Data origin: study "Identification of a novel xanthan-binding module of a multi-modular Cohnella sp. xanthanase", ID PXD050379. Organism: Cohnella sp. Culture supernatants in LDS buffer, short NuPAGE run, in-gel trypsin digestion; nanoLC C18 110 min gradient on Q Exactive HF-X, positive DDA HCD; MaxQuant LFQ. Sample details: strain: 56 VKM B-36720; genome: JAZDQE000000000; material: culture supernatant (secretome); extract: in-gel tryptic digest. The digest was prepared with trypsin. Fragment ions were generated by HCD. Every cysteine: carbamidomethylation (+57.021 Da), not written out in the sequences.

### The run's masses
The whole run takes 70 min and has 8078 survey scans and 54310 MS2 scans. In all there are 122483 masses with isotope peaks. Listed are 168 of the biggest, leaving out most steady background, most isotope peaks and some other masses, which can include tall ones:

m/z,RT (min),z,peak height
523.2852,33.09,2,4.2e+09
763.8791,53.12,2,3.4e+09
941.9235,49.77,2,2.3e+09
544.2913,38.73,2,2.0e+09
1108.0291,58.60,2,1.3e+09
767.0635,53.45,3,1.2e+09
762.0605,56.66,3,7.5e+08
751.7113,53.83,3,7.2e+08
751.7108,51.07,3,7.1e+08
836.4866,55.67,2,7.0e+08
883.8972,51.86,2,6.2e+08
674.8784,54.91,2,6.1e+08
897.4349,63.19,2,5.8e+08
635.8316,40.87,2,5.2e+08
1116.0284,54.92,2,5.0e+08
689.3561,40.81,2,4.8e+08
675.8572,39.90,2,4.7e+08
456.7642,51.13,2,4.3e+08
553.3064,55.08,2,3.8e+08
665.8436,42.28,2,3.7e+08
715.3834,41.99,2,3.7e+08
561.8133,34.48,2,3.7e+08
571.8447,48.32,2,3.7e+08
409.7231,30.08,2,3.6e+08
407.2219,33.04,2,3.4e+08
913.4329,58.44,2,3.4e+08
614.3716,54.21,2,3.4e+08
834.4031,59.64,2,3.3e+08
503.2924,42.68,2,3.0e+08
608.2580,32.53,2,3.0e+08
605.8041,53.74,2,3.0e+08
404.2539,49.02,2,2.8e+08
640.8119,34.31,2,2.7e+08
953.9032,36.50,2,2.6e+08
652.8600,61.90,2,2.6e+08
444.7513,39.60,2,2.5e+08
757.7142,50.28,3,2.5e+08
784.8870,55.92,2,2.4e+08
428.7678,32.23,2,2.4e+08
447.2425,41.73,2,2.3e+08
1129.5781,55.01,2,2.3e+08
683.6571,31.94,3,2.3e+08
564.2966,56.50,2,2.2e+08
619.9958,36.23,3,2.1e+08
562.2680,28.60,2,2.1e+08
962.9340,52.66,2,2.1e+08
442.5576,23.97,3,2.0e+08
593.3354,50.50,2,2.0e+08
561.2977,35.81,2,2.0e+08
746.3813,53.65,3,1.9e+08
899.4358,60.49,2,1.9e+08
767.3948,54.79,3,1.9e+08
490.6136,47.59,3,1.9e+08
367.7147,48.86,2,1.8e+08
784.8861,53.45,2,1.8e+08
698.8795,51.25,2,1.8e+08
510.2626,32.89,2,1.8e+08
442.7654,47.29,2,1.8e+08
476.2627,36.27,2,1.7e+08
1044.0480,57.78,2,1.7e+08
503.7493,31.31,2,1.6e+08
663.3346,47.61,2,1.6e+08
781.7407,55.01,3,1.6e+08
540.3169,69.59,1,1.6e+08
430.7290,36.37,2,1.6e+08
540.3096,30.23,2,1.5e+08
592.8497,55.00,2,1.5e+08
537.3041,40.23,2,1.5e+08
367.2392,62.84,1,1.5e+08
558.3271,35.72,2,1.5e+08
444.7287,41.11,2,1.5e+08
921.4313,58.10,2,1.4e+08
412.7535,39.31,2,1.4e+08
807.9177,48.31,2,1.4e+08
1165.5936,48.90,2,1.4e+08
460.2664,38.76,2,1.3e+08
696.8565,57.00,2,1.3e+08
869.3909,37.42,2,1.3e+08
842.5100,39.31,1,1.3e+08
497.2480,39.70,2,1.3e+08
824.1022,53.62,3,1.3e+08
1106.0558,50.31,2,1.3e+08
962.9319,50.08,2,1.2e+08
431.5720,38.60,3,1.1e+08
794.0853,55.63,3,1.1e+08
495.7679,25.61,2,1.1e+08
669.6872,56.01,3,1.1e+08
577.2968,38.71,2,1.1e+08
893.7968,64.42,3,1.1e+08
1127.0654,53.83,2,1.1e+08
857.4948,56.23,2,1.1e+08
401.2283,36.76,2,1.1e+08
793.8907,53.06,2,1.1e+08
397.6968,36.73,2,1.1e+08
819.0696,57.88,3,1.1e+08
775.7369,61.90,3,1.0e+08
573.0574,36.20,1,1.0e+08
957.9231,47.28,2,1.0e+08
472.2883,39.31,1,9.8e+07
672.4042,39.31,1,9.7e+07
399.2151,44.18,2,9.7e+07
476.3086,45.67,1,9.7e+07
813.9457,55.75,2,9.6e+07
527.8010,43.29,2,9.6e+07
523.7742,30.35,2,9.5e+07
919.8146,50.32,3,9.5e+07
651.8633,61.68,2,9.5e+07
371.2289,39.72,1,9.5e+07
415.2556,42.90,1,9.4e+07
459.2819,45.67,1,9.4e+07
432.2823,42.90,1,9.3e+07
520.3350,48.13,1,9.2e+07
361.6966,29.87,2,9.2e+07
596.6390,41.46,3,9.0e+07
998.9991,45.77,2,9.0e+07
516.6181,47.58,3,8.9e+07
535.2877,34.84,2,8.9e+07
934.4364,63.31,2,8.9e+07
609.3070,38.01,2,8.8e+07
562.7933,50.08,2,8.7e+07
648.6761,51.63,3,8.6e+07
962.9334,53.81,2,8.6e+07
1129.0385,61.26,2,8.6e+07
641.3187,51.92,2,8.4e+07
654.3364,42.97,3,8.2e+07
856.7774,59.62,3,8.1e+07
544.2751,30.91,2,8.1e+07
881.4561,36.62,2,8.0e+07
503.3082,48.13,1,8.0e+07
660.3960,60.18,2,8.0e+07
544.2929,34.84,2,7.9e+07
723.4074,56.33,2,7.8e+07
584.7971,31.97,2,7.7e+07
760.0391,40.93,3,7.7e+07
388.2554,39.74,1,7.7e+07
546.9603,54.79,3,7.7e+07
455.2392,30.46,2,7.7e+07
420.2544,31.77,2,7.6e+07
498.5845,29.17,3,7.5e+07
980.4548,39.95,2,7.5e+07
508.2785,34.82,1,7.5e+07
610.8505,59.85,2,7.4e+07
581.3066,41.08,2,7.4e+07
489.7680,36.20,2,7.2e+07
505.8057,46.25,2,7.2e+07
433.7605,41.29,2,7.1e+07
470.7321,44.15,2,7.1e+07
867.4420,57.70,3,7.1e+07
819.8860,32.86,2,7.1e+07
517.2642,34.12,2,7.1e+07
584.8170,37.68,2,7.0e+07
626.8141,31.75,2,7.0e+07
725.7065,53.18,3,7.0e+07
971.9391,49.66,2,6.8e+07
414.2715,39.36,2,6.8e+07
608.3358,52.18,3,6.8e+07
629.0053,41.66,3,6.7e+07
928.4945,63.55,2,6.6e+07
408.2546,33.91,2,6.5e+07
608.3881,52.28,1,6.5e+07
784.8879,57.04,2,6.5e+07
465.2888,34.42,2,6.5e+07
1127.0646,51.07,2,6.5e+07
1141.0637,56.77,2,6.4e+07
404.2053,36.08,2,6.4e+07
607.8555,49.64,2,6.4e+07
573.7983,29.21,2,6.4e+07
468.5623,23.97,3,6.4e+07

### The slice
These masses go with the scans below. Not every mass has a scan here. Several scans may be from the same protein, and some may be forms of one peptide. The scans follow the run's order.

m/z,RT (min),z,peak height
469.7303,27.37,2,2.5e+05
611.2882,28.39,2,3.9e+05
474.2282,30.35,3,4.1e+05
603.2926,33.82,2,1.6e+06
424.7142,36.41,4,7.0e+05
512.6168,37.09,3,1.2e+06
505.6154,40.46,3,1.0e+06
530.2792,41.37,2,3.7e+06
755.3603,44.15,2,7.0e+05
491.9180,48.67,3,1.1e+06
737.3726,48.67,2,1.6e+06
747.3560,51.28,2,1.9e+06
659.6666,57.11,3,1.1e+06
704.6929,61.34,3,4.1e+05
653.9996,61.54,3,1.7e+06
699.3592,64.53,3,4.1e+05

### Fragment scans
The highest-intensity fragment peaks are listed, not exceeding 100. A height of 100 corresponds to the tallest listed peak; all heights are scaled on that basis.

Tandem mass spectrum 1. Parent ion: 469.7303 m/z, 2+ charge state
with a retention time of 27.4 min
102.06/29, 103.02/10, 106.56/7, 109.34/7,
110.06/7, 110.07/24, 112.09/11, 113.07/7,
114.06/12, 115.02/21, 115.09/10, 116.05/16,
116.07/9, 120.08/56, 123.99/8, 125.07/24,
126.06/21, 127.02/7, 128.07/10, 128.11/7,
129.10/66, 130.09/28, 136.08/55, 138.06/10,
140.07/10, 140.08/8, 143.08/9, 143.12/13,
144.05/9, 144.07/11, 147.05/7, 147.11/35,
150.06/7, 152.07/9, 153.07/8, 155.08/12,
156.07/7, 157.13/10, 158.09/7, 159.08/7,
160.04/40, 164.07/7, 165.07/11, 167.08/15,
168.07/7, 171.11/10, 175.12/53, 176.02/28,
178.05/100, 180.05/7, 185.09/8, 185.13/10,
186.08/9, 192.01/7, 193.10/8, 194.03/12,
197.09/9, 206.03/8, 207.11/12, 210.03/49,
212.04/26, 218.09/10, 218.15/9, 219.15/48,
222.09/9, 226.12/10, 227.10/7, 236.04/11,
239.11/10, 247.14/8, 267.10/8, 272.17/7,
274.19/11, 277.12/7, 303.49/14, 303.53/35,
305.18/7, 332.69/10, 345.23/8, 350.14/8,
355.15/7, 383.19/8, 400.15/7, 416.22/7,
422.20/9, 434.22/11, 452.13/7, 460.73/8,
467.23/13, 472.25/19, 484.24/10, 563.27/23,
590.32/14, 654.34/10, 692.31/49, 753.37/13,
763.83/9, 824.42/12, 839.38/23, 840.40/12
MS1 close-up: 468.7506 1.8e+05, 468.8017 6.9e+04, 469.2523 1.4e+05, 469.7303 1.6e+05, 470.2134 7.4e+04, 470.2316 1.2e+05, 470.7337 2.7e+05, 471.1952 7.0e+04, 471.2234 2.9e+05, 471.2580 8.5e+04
Best match: VFEEESAK
Posterior probability: 0.99
Alternative assignments: none close
From: GMP synthase [glutamine-hydrolyzing] (guaA, A0ABT6TQW2, Cohnella hashimotonis)
Interpreted peaks:
  102.06 imm E
  120.08 imm F
  129.10 y_1-H2O
  130.09 y_1-NH3
  147.11 y_1
  218.15 y_2
  219.15 a_2
  247.14 b_2
  305.18 y_3
  416.22 y_4-H2O
  434.22 y_4
  563.27 y_5
  692.31 y_6
  839.38 y_7

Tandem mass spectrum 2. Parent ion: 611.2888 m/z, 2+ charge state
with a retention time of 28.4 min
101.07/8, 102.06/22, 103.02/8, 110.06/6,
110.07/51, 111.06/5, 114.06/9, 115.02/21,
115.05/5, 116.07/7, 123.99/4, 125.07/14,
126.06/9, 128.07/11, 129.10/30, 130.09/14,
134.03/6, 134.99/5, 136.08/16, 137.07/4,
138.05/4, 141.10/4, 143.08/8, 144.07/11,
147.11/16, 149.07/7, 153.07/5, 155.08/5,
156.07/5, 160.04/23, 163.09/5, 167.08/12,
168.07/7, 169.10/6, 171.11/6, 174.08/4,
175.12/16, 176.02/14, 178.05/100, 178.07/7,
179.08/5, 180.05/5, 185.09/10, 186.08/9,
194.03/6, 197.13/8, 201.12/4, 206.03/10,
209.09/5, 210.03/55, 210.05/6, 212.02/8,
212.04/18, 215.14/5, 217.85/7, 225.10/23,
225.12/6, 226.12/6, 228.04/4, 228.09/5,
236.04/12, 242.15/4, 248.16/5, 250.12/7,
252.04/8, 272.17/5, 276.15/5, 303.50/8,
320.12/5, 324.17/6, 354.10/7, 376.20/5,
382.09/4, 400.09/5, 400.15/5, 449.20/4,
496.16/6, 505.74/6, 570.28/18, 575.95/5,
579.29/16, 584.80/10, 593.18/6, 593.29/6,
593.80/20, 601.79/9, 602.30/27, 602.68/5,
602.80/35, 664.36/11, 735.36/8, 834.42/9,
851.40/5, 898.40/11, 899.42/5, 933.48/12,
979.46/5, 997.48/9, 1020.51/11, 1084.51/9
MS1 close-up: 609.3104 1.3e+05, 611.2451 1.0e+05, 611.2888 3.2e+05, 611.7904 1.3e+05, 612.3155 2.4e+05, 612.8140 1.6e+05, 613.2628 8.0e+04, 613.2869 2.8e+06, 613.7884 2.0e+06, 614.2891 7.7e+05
Best match: HSVYGNEM[Oxidation]IR
Posterior probability: 0.90
Alternative assignments: none close
From: GMP synthase [glutamine-hydrolyzing] (guaA, A0ABT6TQW2, Cohnella hashimotonis)
Interpreted peaks:
  102.06 imm E
  110.07 imm H
  136.08 imm Y
  175.12 y_1
  225.10 b_2
  324.17 b_3
  579.29 p-CH4SO^2
  735.36 y_6
  834.42 y_7-CH4SO
  898.40 y_7
  979.46 y_8-H2O
  997.48 y_8
  1020.51 y_9-CH4SO
  1084.51 y_9

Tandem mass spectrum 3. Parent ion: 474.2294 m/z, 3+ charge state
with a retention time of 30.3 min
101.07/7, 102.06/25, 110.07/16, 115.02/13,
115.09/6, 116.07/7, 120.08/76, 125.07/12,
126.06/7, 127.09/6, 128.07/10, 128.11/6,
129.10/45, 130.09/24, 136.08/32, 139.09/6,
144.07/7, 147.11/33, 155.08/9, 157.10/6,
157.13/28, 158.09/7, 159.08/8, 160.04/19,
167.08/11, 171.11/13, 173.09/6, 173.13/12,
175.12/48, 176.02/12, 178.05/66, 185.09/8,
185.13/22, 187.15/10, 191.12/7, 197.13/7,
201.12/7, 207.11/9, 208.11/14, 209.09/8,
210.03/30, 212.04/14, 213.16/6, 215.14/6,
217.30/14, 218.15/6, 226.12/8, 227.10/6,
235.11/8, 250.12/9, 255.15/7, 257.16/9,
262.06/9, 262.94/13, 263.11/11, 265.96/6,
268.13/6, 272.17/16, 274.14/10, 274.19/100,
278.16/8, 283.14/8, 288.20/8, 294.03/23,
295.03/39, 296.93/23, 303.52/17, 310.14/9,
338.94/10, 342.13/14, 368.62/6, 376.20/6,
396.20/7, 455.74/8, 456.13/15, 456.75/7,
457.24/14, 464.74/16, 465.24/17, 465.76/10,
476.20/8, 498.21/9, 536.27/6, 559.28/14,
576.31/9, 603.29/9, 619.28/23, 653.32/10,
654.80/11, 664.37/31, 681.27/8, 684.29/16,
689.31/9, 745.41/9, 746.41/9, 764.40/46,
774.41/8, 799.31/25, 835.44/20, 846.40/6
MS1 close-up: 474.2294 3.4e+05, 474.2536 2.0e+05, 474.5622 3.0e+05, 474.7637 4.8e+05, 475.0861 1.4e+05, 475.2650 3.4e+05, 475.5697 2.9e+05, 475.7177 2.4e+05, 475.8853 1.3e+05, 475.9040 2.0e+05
Best match: SHHNVGGLPEDMK
Posterior probability: 0.70
Alternative assignments: none close
From: GMP synthase [glutamine-hydrolyzing] (guaA, A0ABT6TQW2, Cohnella hashimotonis), if the peptide is right
Interpreted peaks:
  102.06 imm E
  110.07 imm H
  129.10 y_1-H2O
  130.09 y_1-NH3
  147.11 y_1
  278.16 y_2
  310.14 y_5^2
  476.20 b_4
  619.28 y_5
  689.31 b_7
  846.40 y_8

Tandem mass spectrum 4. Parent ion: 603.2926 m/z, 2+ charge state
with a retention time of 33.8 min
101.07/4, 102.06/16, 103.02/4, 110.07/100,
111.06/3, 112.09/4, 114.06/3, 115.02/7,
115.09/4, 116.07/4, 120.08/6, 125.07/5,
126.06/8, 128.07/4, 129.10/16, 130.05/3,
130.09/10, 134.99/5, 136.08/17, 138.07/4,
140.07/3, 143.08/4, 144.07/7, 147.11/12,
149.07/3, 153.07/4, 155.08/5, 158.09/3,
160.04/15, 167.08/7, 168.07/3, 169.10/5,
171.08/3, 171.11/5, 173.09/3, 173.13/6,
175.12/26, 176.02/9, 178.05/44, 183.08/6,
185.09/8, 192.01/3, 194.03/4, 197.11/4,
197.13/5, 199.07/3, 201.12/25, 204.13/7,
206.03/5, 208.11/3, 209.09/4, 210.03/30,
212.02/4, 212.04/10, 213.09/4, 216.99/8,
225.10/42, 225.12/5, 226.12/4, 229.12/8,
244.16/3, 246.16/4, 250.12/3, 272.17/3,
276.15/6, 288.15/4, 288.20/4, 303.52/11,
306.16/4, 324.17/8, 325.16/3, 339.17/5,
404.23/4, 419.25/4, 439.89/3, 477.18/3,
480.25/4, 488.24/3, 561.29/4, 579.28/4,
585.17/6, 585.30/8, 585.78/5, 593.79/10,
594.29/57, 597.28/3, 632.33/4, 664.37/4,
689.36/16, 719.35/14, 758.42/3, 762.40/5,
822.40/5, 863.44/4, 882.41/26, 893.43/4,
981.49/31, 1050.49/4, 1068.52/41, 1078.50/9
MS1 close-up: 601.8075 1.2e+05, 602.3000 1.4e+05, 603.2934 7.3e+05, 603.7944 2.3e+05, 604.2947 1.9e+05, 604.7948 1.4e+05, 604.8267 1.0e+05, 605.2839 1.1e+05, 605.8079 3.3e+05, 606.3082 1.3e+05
Compared with scan 2, the neutral mass is about 15.99 Da lighter. Recurring here: that scan's b_2, b_3 and y_1. Shifted by that mass: scan 2's y_6 to 719.35, y_7 to 882.41, y_8 to 981.49, y_9 to 1068.52.
Best match: HSVYGNEMIR
Posterior probability: 0.99
Alternative assignments: none close
From: GMP synthase [glutamine-hydrolyzing] (guaA, A0ABT6TQW2, Cohnella hashimotonis)
Interpreted peaks:
  102.06 imm E
  110.07 imm H
  112.09 imm R-NH3
  136.08 imm Y
  158.09 y_1-NH3
  175.12 y_1
  197.11 a_2
  225.10 b_2
  288.20 y_2
  306.16 b_3-H2O
  324.17 b_3
  419.25 y_3
  594.29 p-H2O^2
  719.35 y_6
  882.41 y_7
  981.49 y_8
  1068.52 y_9

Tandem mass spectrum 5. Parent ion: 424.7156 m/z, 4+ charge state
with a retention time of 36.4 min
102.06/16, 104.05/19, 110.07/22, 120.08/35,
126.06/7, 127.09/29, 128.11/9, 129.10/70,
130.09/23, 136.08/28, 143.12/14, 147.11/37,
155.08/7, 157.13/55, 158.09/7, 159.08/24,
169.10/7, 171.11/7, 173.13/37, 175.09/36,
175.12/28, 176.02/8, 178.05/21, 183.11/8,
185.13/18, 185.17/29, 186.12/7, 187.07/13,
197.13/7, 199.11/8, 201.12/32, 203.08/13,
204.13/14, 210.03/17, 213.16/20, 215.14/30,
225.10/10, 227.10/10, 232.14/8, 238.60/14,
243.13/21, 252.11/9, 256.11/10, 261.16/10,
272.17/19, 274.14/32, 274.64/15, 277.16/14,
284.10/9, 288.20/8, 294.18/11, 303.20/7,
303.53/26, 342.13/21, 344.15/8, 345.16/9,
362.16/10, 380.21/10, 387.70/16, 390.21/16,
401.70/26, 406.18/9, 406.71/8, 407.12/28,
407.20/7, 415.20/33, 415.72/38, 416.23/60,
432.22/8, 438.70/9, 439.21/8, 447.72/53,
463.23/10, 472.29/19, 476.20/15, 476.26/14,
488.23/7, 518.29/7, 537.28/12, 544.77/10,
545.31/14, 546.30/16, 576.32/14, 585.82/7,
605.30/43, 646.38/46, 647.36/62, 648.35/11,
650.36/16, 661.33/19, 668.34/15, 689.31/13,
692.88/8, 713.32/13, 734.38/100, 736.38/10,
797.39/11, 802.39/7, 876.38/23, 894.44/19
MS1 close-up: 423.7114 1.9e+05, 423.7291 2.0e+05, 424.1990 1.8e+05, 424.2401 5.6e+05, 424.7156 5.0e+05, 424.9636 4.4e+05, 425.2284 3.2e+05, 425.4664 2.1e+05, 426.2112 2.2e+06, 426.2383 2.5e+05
Best match: SHHNVGGLPEDMKFK
Posterior probability: 0.99
Alternative assignments: none close
From: GMP synthase [glutamine-hydrolyzing] (guaA, A0ABT6TQW2, Cohnella hashimotonis)
Interpreted peaks:
  102.06 imm E
  104.05 imm M
  110.07 imm H
  120.08 imm F
  129.10 y_1-H2O
  130.09 y_1-NH3
  147.11 y_1
  225.10 b_2
  238.60 b_4^2
  277.16 y_4^2
  294.18 y_2
  342.13 internal PED
  344.15 b_3-H2O
  345.16 b_7^2
  362.16 b_3
  401.70 b_8^2
  439.21 y_7-NH3^2
  447.72 y_7^2
  476.20 b_4
  668.34 y_5
  689.31 b_7
  736.38 y_13^2
  797.39 y_6
  802.39 b_8
  894.44 y_7

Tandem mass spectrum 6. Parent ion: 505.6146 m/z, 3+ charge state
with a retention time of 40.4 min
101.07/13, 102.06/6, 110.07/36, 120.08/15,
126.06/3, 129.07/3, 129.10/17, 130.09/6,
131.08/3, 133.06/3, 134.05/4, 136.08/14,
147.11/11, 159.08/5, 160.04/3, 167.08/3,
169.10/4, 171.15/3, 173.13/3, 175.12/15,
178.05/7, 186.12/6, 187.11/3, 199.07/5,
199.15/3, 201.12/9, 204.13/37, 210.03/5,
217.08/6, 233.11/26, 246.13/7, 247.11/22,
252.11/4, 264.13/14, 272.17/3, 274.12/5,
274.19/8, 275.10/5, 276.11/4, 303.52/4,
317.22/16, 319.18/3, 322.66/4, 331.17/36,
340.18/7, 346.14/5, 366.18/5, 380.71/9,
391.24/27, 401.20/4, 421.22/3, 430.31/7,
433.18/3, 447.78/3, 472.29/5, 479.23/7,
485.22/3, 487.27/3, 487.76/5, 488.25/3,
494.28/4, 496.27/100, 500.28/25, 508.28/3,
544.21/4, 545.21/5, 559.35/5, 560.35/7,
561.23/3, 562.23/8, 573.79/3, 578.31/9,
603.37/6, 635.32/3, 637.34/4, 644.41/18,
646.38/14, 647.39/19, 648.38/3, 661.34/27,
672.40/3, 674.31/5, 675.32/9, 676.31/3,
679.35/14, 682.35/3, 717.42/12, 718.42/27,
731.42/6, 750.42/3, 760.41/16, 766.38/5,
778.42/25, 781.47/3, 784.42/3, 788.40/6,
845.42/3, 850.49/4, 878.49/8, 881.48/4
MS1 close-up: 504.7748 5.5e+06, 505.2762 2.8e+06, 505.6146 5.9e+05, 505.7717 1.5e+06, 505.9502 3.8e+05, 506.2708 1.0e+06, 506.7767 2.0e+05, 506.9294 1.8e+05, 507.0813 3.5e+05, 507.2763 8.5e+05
Best match: RLYAVQFHPEVR
Posterior probability: 0.98
Alternative assignments: none close
From: GMP synthase [glutamine-hydrolyzing] (guaA, A0ABT6TQW2, Cohnella hashimotonis)
Interpreted peaks:
  101.07 imm Q
  102.06 imm E
  110.07 imm H
  120.08 imm F
  136.08 imm Y
  175.12 y_1
  274.19 y_2
  319.18 y_5^2
  487.27 b_4-NH3
  500.28 y_4
  508.28 b_8^2
  603.37 b_5
  637.34 y_5
  731.42 b_6
  784.42 y_6
  850.49 a_7
  878.49 b_7

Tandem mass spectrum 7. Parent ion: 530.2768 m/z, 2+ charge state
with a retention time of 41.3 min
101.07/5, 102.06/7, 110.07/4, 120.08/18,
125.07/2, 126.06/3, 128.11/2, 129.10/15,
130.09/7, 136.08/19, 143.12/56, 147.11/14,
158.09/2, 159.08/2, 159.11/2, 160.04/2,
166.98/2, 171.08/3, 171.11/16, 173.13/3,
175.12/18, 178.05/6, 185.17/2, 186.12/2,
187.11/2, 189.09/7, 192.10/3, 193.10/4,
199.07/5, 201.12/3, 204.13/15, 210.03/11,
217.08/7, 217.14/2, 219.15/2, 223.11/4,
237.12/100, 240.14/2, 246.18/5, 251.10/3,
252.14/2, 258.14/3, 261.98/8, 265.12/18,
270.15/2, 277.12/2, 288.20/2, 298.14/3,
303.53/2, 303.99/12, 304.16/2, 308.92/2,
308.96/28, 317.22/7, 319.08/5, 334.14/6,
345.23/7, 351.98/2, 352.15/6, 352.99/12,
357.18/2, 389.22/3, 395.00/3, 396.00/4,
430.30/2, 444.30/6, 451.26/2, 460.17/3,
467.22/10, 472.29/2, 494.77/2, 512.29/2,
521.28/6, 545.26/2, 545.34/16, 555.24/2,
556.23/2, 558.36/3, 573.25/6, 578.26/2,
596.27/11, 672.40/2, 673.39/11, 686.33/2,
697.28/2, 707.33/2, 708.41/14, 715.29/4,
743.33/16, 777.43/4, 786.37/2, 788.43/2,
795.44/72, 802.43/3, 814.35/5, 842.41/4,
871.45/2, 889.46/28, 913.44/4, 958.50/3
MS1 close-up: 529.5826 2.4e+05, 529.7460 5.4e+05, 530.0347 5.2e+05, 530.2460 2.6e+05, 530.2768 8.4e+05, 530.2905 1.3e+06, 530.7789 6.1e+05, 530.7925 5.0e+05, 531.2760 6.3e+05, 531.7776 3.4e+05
Best match: TYSYTVGIR
Posterior probability: 0.99
Alternative assignments: none close
From: GMP synthase [glutamine-hydrolyzing] (guaA, A0ABT6TQW2, Cohnella hashimotonis)
Interpreted peaks:
  136.08 imm Y
  158.09 y_1-NH3
  175.12 y_1
  237.12 a_2
  240.14 internal TVG-H2O
  258.14 internal TVG
  265.12 b_2
  288.20 y_2
  334.14 b_3-H2O
  345.23 y_3
  352.15 b_3
  389.22 y_7-H2O^2
  444.30 y_4
  545.34 y_5
  708.41 y_6
  777.43 y_7-H2O
  795.44 y_7
  958.50 y_8

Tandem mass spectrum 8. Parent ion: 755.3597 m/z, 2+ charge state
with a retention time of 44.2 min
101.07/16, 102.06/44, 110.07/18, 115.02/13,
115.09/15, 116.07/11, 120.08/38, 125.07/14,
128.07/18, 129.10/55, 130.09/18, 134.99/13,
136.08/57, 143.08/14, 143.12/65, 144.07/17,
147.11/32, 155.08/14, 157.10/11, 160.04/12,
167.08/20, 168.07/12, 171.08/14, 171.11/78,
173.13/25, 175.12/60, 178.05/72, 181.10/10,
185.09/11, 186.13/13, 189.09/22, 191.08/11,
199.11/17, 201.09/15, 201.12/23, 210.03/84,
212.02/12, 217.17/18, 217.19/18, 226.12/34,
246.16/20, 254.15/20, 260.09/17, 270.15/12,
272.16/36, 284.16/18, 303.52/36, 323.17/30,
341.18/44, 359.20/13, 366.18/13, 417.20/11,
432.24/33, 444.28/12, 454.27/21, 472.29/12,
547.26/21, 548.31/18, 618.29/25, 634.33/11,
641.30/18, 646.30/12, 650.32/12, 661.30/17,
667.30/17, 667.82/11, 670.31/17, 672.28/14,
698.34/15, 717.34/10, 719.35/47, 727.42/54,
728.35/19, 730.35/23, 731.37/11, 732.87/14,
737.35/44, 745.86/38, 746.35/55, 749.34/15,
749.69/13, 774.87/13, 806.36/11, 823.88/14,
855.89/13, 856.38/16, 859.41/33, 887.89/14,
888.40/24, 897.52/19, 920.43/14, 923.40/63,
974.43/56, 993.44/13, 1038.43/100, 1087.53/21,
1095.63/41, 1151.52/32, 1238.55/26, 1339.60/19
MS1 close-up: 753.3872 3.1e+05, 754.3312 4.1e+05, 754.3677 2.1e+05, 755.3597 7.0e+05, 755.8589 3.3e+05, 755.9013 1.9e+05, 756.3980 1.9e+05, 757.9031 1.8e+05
Best match: AVTSIDGM[Oxidation]TADWAR
Posterior probability: 0.99
Alternative assignments: none close
From: GMP synthase [glutamine-hydrolyzing] (guaA, A0ABT6TQW2, Cohnella hashimotonis)
Interpreted peaks:
  143.12 a_2
  171.11 b_2
  175.12 y_1
  246.16 y_2
  254.15 b_3-H2O
  272.16 b_3
  341.18 b_4-H2O
  359.20 b_4
  417.20 internal TSID
  432.24 y_3
  454.27 b_5-H2O
  547.26 y_4
  618.29 y_5
  661.30 y_12-H2O^2
  670.31 y_12^2
  719.35 y_6
  746.35 p-H2O^2
  859.41 y_8-CH4SO
  923.40 y_8
  974.43 y_9-CH4SO
  1038.43 y_9
  1151.52 y_10
  1238.55 y_11
  1339.60 y_12

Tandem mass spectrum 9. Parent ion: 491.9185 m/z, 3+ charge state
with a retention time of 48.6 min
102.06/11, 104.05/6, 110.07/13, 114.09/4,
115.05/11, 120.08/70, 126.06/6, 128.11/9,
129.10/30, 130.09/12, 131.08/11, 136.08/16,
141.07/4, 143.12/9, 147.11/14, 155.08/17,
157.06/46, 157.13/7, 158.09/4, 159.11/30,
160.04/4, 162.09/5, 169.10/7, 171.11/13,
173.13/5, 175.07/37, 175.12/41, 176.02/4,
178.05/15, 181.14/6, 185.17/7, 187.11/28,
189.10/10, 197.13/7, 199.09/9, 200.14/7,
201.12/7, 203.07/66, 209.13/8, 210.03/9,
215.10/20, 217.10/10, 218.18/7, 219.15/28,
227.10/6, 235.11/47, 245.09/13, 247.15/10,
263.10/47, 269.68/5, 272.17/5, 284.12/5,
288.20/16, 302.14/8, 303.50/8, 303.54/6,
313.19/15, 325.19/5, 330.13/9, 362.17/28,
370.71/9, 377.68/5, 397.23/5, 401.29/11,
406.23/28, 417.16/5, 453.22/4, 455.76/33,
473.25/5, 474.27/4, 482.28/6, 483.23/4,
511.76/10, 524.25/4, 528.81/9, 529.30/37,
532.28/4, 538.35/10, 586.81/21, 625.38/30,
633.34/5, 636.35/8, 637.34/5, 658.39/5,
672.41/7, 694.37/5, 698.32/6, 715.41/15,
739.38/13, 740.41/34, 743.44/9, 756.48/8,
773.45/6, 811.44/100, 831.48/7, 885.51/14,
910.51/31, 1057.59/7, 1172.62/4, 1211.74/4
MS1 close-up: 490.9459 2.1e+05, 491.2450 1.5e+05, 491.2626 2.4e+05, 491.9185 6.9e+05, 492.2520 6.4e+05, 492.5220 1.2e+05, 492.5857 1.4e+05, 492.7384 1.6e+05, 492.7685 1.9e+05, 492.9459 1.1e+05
Best match: SDVDFVADSHLIR
Posterior probability: 0.99
Alternative assignments: none close
From: GMP synthase [glutamine-hydrolyzing] (guaA, A0ABT6TQW2, Cohnella hashimotonis)
Interpreted peaks:
  110.07 imm H
  120.08 imm F
  143.12 internal VA-CO
  158.09 y_1-NH3
  171.11 internal VA
  175.07 a_2
  175.12 y_1
  187.11 internal DV-CO
  203.07 b_2
  215.10 internal DV
  219.15 internal FV-CO
  235.11 internal DF-CO
  247.15 internal FV
  263.10 internal DF
  269.68 y_4^2
  284.12 b_3-H2O
  288.20 y_2
  302.14 b_3
  313.19 y_5^2
  330.13 internal DVD
  362.17 internal VDF
  370.71 y_6^2
  401.29 y_3
  406.23 y_7^2
  417.16 b_4
  455.76 y_8^2
  529.30 y_9^2
  538.35 y_4
  586.81 y_10^2
  625.38 y_5
  636.35 y_11^2
  740.41 y_6
  811.44 y_7
  910.51 y_8
  1057.59 y_9
  1172.62 y_10

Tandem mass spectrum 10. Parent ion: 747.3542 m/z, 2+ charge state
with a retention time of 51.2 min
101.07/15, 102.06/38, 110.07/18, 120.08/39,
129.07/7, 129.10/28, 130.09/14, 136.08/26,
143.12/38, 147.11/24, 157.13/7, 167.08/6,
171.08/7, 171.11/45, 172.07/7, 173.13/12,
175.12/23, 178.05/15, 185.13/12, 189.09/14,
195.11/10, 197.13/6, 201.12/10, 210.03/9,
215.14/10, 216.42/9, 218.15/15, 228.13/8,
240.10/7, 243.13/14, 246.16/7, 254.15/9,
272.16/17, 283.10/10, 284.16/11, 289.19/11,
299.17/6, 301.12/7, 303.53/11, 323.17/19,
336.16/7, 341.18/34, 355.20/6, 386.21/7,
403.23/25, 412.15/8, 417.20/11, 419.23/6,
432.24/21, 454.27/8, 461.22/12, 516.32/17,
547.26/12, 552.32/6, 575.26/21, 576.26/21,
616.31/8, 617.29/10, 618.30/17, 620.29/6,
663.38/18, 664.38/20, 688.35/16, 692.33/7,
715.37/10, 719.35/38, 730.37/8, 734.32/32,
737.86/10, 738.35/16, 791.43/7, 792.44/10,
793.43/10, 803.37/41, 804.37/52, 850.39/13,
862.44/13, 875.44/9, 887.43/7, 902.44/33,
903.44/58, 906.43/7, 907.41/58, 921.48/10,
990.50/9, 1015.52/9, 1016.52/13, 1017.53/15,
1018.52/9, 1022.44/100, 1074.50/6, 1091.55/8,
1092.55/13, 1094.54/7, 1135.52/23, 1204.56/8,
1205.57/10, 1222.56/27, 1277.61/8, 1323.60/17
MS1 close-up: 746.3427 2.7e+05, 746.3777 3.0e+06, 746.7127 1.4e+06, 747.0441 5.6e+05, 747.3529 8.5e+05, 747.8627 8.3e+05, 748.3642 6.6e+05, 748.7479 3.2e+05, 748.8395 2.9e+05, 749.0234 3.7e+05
Compared with scan 8, the neutral mass is about 16.01 Da lighter. The peaks in common include scan 8's b_2, b_3, y_1, y_2, y_3, y_4, y_5 and y_6. Shifted by that mass: scan 8's y_8 to 907.41, y_9 to 1022.44, y_10 to 1135.52, y_11 to 1222.56, y_12 to 1323.60.
Best match: AVTSIDGMTADWAR
Posterior probability: 0.90
Alternative assignments: none close
From: GMP synthase [glutamine-hydrolyzing] (guaA, A0ABT6TQW2, Cohnella hashimotonis)
Interpreted peaks:
  143.12 a_2
  171.11 b_2
  175.12 y_1
  246.16 y_2
  254.15 b_3-H2O
  272.16 b_3
  341.18 b_4-H2O
  417.20 internal TSID
  432.24 y_3
  454.27 b_5-H2O
  547.26 y_4
  618.30 y_5
  719.35 y_6
  738.35 p-H2O^2
  850.39 y_7
  907.41 y_8
  1022.44 y_9
  1135.52 y_10
  1222.56 y_11
  1323.60 y_12

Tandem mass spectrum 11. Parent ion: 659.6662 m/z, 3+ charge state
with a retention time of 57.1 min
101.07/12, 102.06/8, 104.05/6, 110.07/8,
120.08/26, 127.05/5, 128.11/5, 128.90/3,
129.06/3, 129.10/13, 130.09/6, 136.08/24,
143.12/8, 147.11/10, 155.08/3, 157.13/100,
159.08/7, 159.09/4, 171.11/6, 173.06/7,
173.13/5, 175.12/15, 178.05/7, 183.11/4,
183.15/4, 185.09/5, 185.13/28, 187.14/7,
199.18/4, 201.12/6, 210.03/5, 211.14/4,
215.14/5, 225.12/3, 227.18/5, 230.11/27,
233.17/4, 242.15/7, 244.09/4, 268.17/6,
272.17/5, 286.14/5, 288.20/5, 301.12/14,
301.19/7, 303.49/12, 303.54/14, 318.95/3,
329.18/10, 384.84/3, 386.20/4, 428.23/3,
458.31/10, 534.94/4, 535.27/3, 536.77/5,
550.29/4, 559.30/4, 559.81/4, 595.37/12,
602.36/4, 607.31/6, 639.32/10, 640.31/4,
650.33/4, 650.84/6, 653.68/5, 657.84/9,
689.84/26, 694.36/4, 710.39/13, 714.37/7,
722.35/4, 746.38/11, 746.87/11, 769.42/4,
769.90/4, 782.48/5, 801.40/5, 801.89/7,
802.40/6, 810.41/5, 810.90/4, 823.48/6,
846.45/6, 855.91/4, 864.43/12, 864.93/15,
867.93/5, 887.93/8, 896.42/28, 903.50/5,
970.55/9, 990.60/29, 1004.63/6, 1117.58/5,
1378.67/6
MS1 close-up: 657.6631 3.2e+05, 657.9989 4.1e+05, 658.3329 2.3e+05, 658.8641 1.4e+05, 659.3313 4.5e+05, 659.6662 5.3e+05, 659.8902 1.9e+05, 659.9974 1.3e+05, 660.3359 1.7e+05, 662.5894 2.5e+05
Best match: AIGDQLTCM[Oxidation]FIDHGLLR via the M+1 peak
Posterior probability: 0.99
Alternative assignments: none close
From: GMP synthase [glutamine-hydrolyzing] (guaA, A0ABT6TQW2, Cohnella hashimotonis)
Interpreted peaks:
  101.07 imm Q
  104.05 imm M
  110.07 imm H
  120.08 imm F
  143.12 internal IG-CO
  157.13 a_2
  171.11 internal IG
  173.06 internal GD
  175.12 y_1
  185.13 b_2
  187.14 internal LT-CO
  199.18 internal LL-CO
  215.14 internal LT
  227.18 internal LL
  242.15 b_3
  244.09 internal DQ
  286.14 internal IGD
  288.20 y_2
  301.12 internal GDQ
  458.31 y_4
  550.29 y_9-H2O^2
  559.30 y_9^2
  595.37 y_5
  607.31 y_10-CH4SO^2
  639.32 y_10^2
  657.84 y_11-CH4SO^2
  689.84 y_11^2
  710.39 y_6
  746.38 y_12^2
  801.40 y_13-H2O^2
  801.89 y_13-NH3^2
  810.41 y_13^2
  823.48 y_7
  864.43 y_15-CH4SO^2
  864.93 y_15-CH4SO^2 M+1
  867.93 y_14^2
  887.93 y_15-NH3^2
  896.42 y_15^2
  970.55 y_8
  1117.58 y_9
  1378.67 y_11

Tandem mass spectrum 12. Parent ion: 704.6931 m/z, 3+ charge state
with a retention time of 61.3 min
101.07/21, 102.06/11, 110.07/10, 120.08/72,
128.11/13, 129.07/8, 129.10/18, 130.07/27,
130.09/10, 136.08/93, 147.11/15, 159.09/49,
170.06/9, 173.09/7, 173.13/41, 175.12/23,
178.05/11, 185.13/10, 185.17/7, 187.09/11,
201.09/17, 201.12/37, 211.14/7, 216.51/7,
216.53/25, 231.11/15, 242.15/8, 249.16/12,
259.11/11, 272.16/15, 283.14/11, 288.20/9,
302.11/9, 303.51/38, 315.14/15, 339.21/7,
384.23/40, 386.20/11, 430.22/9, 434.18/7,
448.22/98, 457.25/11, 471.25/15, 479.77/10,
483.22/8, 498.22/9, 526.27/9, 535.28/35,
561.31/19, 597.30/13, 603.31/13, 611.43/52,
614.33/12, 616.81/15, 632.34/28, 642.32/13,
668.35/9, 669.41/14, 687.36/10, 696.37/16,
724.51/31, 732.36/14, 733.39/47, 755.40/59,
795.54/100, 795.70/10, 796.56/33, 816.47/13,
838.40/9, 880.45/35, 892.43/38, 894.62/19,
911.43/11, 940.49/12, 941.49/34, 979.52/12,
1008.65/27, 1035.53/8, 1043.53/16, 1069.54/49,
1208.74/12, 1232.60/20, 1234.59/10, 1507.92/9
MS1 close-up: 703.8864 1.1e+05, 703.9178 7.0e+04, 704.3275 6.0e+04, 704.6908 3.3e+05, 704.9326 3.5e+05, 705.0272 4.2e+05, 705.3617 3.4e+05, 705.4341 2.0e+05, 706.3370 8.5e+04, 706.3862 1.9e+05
Best match: AGLDREIWQYFTALPGM[Oxidation]K
Posterior probability: 0.98
Alternative assignments: none close
From: GMP synthase [glutamine-hydrolyzing] (guaA, A0ABT6TQW2, Cohnella hashimotonis)
Interpreted peaks:
  101.07 a_2
  102.06 imm E
  120.08 imm F
  129.07 b_2
  129.10 y_1-H2O
  130.09 y_1-NH3
  136.08 imm Y
  147.11 y_1
  159.09 imm W
  173.09 internal TA
  185.13 internal AL
  211.14 internal LP
  242.15 b_3
  384.23 y_4-CH4SO
  430.22 y_4-H2O
  448.22 y_4
  471.25 b_8^2
  526.27 b_9-H2O^2
  535.28 b_9^2
  561.31 y_5
  614.33 a_6
  616.81 b_10^2
  632.34 y_6
  642.32 b_6
  732.36 b_12-NH3^2
  733.39 y_7
  755.40 b_7
  816.47 y_8-CH4SO
  880.45 y_8
  941.49 b_8
  979.52 y_9-CH4SO
  1043.53 y_9
  1069.54 b_9
  1232.60 b_10

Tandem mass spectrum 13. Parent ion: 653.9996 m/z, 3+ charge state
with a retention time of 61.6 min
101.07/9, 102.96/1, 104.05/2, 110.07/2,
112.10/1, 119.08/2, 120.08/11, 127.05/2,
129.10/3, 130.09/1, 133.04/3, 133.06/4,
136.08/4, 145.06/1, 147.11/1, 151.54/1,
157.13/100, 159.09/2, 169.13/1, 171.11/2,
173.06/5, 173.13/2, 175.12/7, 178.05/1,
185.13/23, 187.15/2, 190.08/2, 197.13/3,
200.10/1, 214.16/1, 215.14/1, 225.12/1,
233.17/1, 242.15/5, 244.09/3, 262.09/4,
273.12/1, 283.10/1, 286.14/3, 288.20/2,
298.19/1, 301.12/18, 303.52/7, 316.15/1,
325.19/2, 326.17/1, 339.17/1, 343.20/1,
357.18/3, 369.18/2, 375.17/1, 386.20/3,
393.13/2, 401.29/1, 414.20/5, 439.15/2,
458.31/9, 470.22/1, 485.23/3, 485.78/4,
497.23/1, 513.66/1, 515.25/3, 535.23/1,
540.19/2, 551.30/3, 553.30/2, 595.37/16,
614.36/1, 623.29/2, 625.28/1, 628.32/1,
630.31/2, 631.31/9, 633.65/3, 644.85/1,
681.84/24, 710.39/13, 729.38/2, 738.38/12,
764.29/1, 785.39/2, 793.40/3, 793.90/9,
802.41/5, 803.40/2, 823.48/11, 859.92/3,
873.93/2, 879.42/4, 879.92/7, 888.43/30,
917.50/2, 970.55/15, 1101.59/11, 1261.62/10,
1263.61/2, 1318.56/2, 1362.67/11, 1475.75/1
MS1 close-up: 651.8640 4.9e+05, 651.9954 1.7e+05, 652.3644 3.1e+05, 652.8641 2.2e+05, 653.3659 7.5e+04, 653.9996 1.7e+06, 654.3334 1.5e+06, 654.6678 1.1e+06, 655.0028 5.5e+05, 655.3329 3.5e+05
Best match: AIGDQLTCMFIDHGLLR
Posterior probability: 0.99
Alternative assignments: none close
From: GMP synthase [glutamine-hydrolyzing] (guaA, A0ABT6TQW2, Cohnella hashimotonis)
Interpreted peaks:
  101.07 imm Q
  104.05 imm M
  110.07 imm H
  120.08 imm F
  133.04 imm C(cam)
  145.06 internal GD-CO
  157.13 a_2
  171.11 internal IG
  173.06 internal GD
  175.12 y_1
  185.13 b_2
  187.15 internal LT-CO
  197.13 internal LT-H2O
  214.16 a_3
  215.14 internal LT
  242.15 b_3
  244.09 internal DQ
  262.09 internal TC
  286.14 internal IGD
  288.20 y_2
  298.19 y_5^2
  301.12 internal GDQ
  325.19 internal QLT-H2O
  339.17 b_4-H2O
  343.20 internal QLT
  357.18 b_4
  393.13 internal TCM
  401.29 y_3
  414.20 internal IGDQ
  439.15 internal CMF
  458.31 y_4
  485.23 b_5
  485.78 y_8^2
  540.19 internal TCMF
  551.30 y_9^2
  595.37 y_5
  631.31 y_10^2
  681.84 y_11^2
  710.39 y_6
  729.38 y_12-H2O^2
  738.38 y_12^2
  793.40 y_13-H2O^2
  793.90 y_13-NH3^2
  802.41 y_13^2
  823.48 y_7
  859.92 y_14^2
  879.42 y_15-H2O^2
  879.92 y_15-NH3^2
  888.43 y_15^2
  970.55 y_8
  1101.59 y_9
  1261.62 y_10
  1362.67 y_11
  1475.75 y_12

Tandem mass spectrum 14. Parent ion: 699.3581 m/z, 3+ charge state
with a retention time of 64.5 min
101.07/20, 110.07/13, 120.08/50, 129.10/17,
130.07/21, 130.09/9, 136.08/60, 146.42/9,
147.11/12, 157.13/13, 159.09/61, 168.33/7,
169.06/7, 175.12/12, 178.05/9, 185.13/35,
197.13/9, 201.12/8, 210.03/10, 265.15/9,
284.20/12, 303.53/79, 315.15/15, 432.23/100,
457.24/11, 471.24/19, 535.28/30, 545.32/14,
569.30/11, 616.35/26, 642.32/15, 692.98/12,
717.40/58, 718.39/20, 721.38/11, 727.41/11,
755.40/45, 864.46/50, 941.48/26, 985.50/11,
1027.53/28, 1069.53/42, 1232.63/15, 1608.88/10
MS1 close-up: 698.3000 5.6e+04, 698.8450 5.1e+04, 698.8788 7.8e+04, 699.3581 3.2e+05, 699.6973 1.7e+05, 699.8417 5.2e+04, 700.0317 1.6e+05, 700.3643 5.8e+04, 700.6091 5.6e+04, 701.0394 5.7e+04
Compared with scan 12, the neutral mass is about 16.00 Da lighter. The peaks in common include scan 12's b_6, b_7, b_8, b_8^2, b_9, b_9^2, b_10 and y_1. Shifted by that mass: that scan's y_4 to 432.23, y_5 to 545.32, y_6 to 616.35, y_7 to 717.40, y_8 to 864.46.
Best match: AGLDREIWQYFTALPGMK
Posterior probability: 0.99
Alternative assignments: none close
From: GMP synthase [glutamine-hydrolyzing] (guaA, A0ABT6TQW2, Cohnella hashimotonis)
Interpreted peaks:
  101.07 a_2
  120.08 imm F
  129.10 y_1-H2O
  130.09 y_1-NH3
  136.08 imm Y
  147.11 y_1
  157.13 internal AL-CO
  159.09 imm W
  185.13 internal AL
  315.15 internal WQ
  432.23 y_4
  471.24 b_8^2
  535.28 b_9^2
  545.32 y_5
  569.30 y_10-H2O^2
  616.35 y_6
  642.32 b_6
  717.40 y_7
  727.41 a_7
  755.40 b_7
  864.46 y_8
  941.48 b_8
  1027.53 y_9
  1069.53 b_9
  1232.63 b_10

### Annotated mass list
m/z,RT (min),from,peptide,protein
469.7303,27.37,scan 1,VFEEESAK,guaA
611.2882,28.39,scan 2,HSVYGNEM[Oxidation]IR,guaA
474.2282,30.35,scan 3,SHHNVGGLPEDMK (uncertain),"guaA, if the peptide is right"
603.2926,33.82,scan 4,HSVYGNEMIR,guaA
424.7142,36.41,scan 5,SHHNVGGLPEDMKFK,guaA
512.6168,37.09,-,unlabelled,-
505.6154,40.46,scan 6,RLYAVQFHPEVR,guaA
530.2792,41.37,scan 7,TYSYTVGIR,guaA
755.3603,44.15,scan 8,AVTSIDGM[Oxidation]TADWAR,guaA
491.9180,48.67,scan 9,SDVDFVADSHLIR,guaA
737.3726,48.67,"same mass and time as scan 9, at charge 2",SDVDFVADSHLIR,guaA
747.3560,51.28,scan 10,AVTSIDGMTADWAR,guaA
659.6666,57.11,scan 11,AIGDQLTCM[Oxidation]FIDHGLLR via the M+1 peak,guaA
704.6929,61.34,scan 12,AGLDREIWQYFTALPGM[Oxidation]K,guaA
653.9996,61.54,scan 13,AIGDQLTCMFIDHGLLR,guaA
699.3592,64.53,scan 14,AGLDREIWQYFTALPGMK,guaA

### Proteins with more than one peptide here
- Scans 1, 2, 4, 5, 6, 7, 8, 9, 10, 11, 12, 13 and 14: 9 peptides of GMP synthase [glutamine-hydrolyzing] (guaA, A0ABT6TQW2, Cohnella hashimotonis). These scans cover residues 106-118, 161-182, 237-253, 305-312, 341-355, 422-439 and 449-471 of its 509 residues. Scan 3 may belong here too.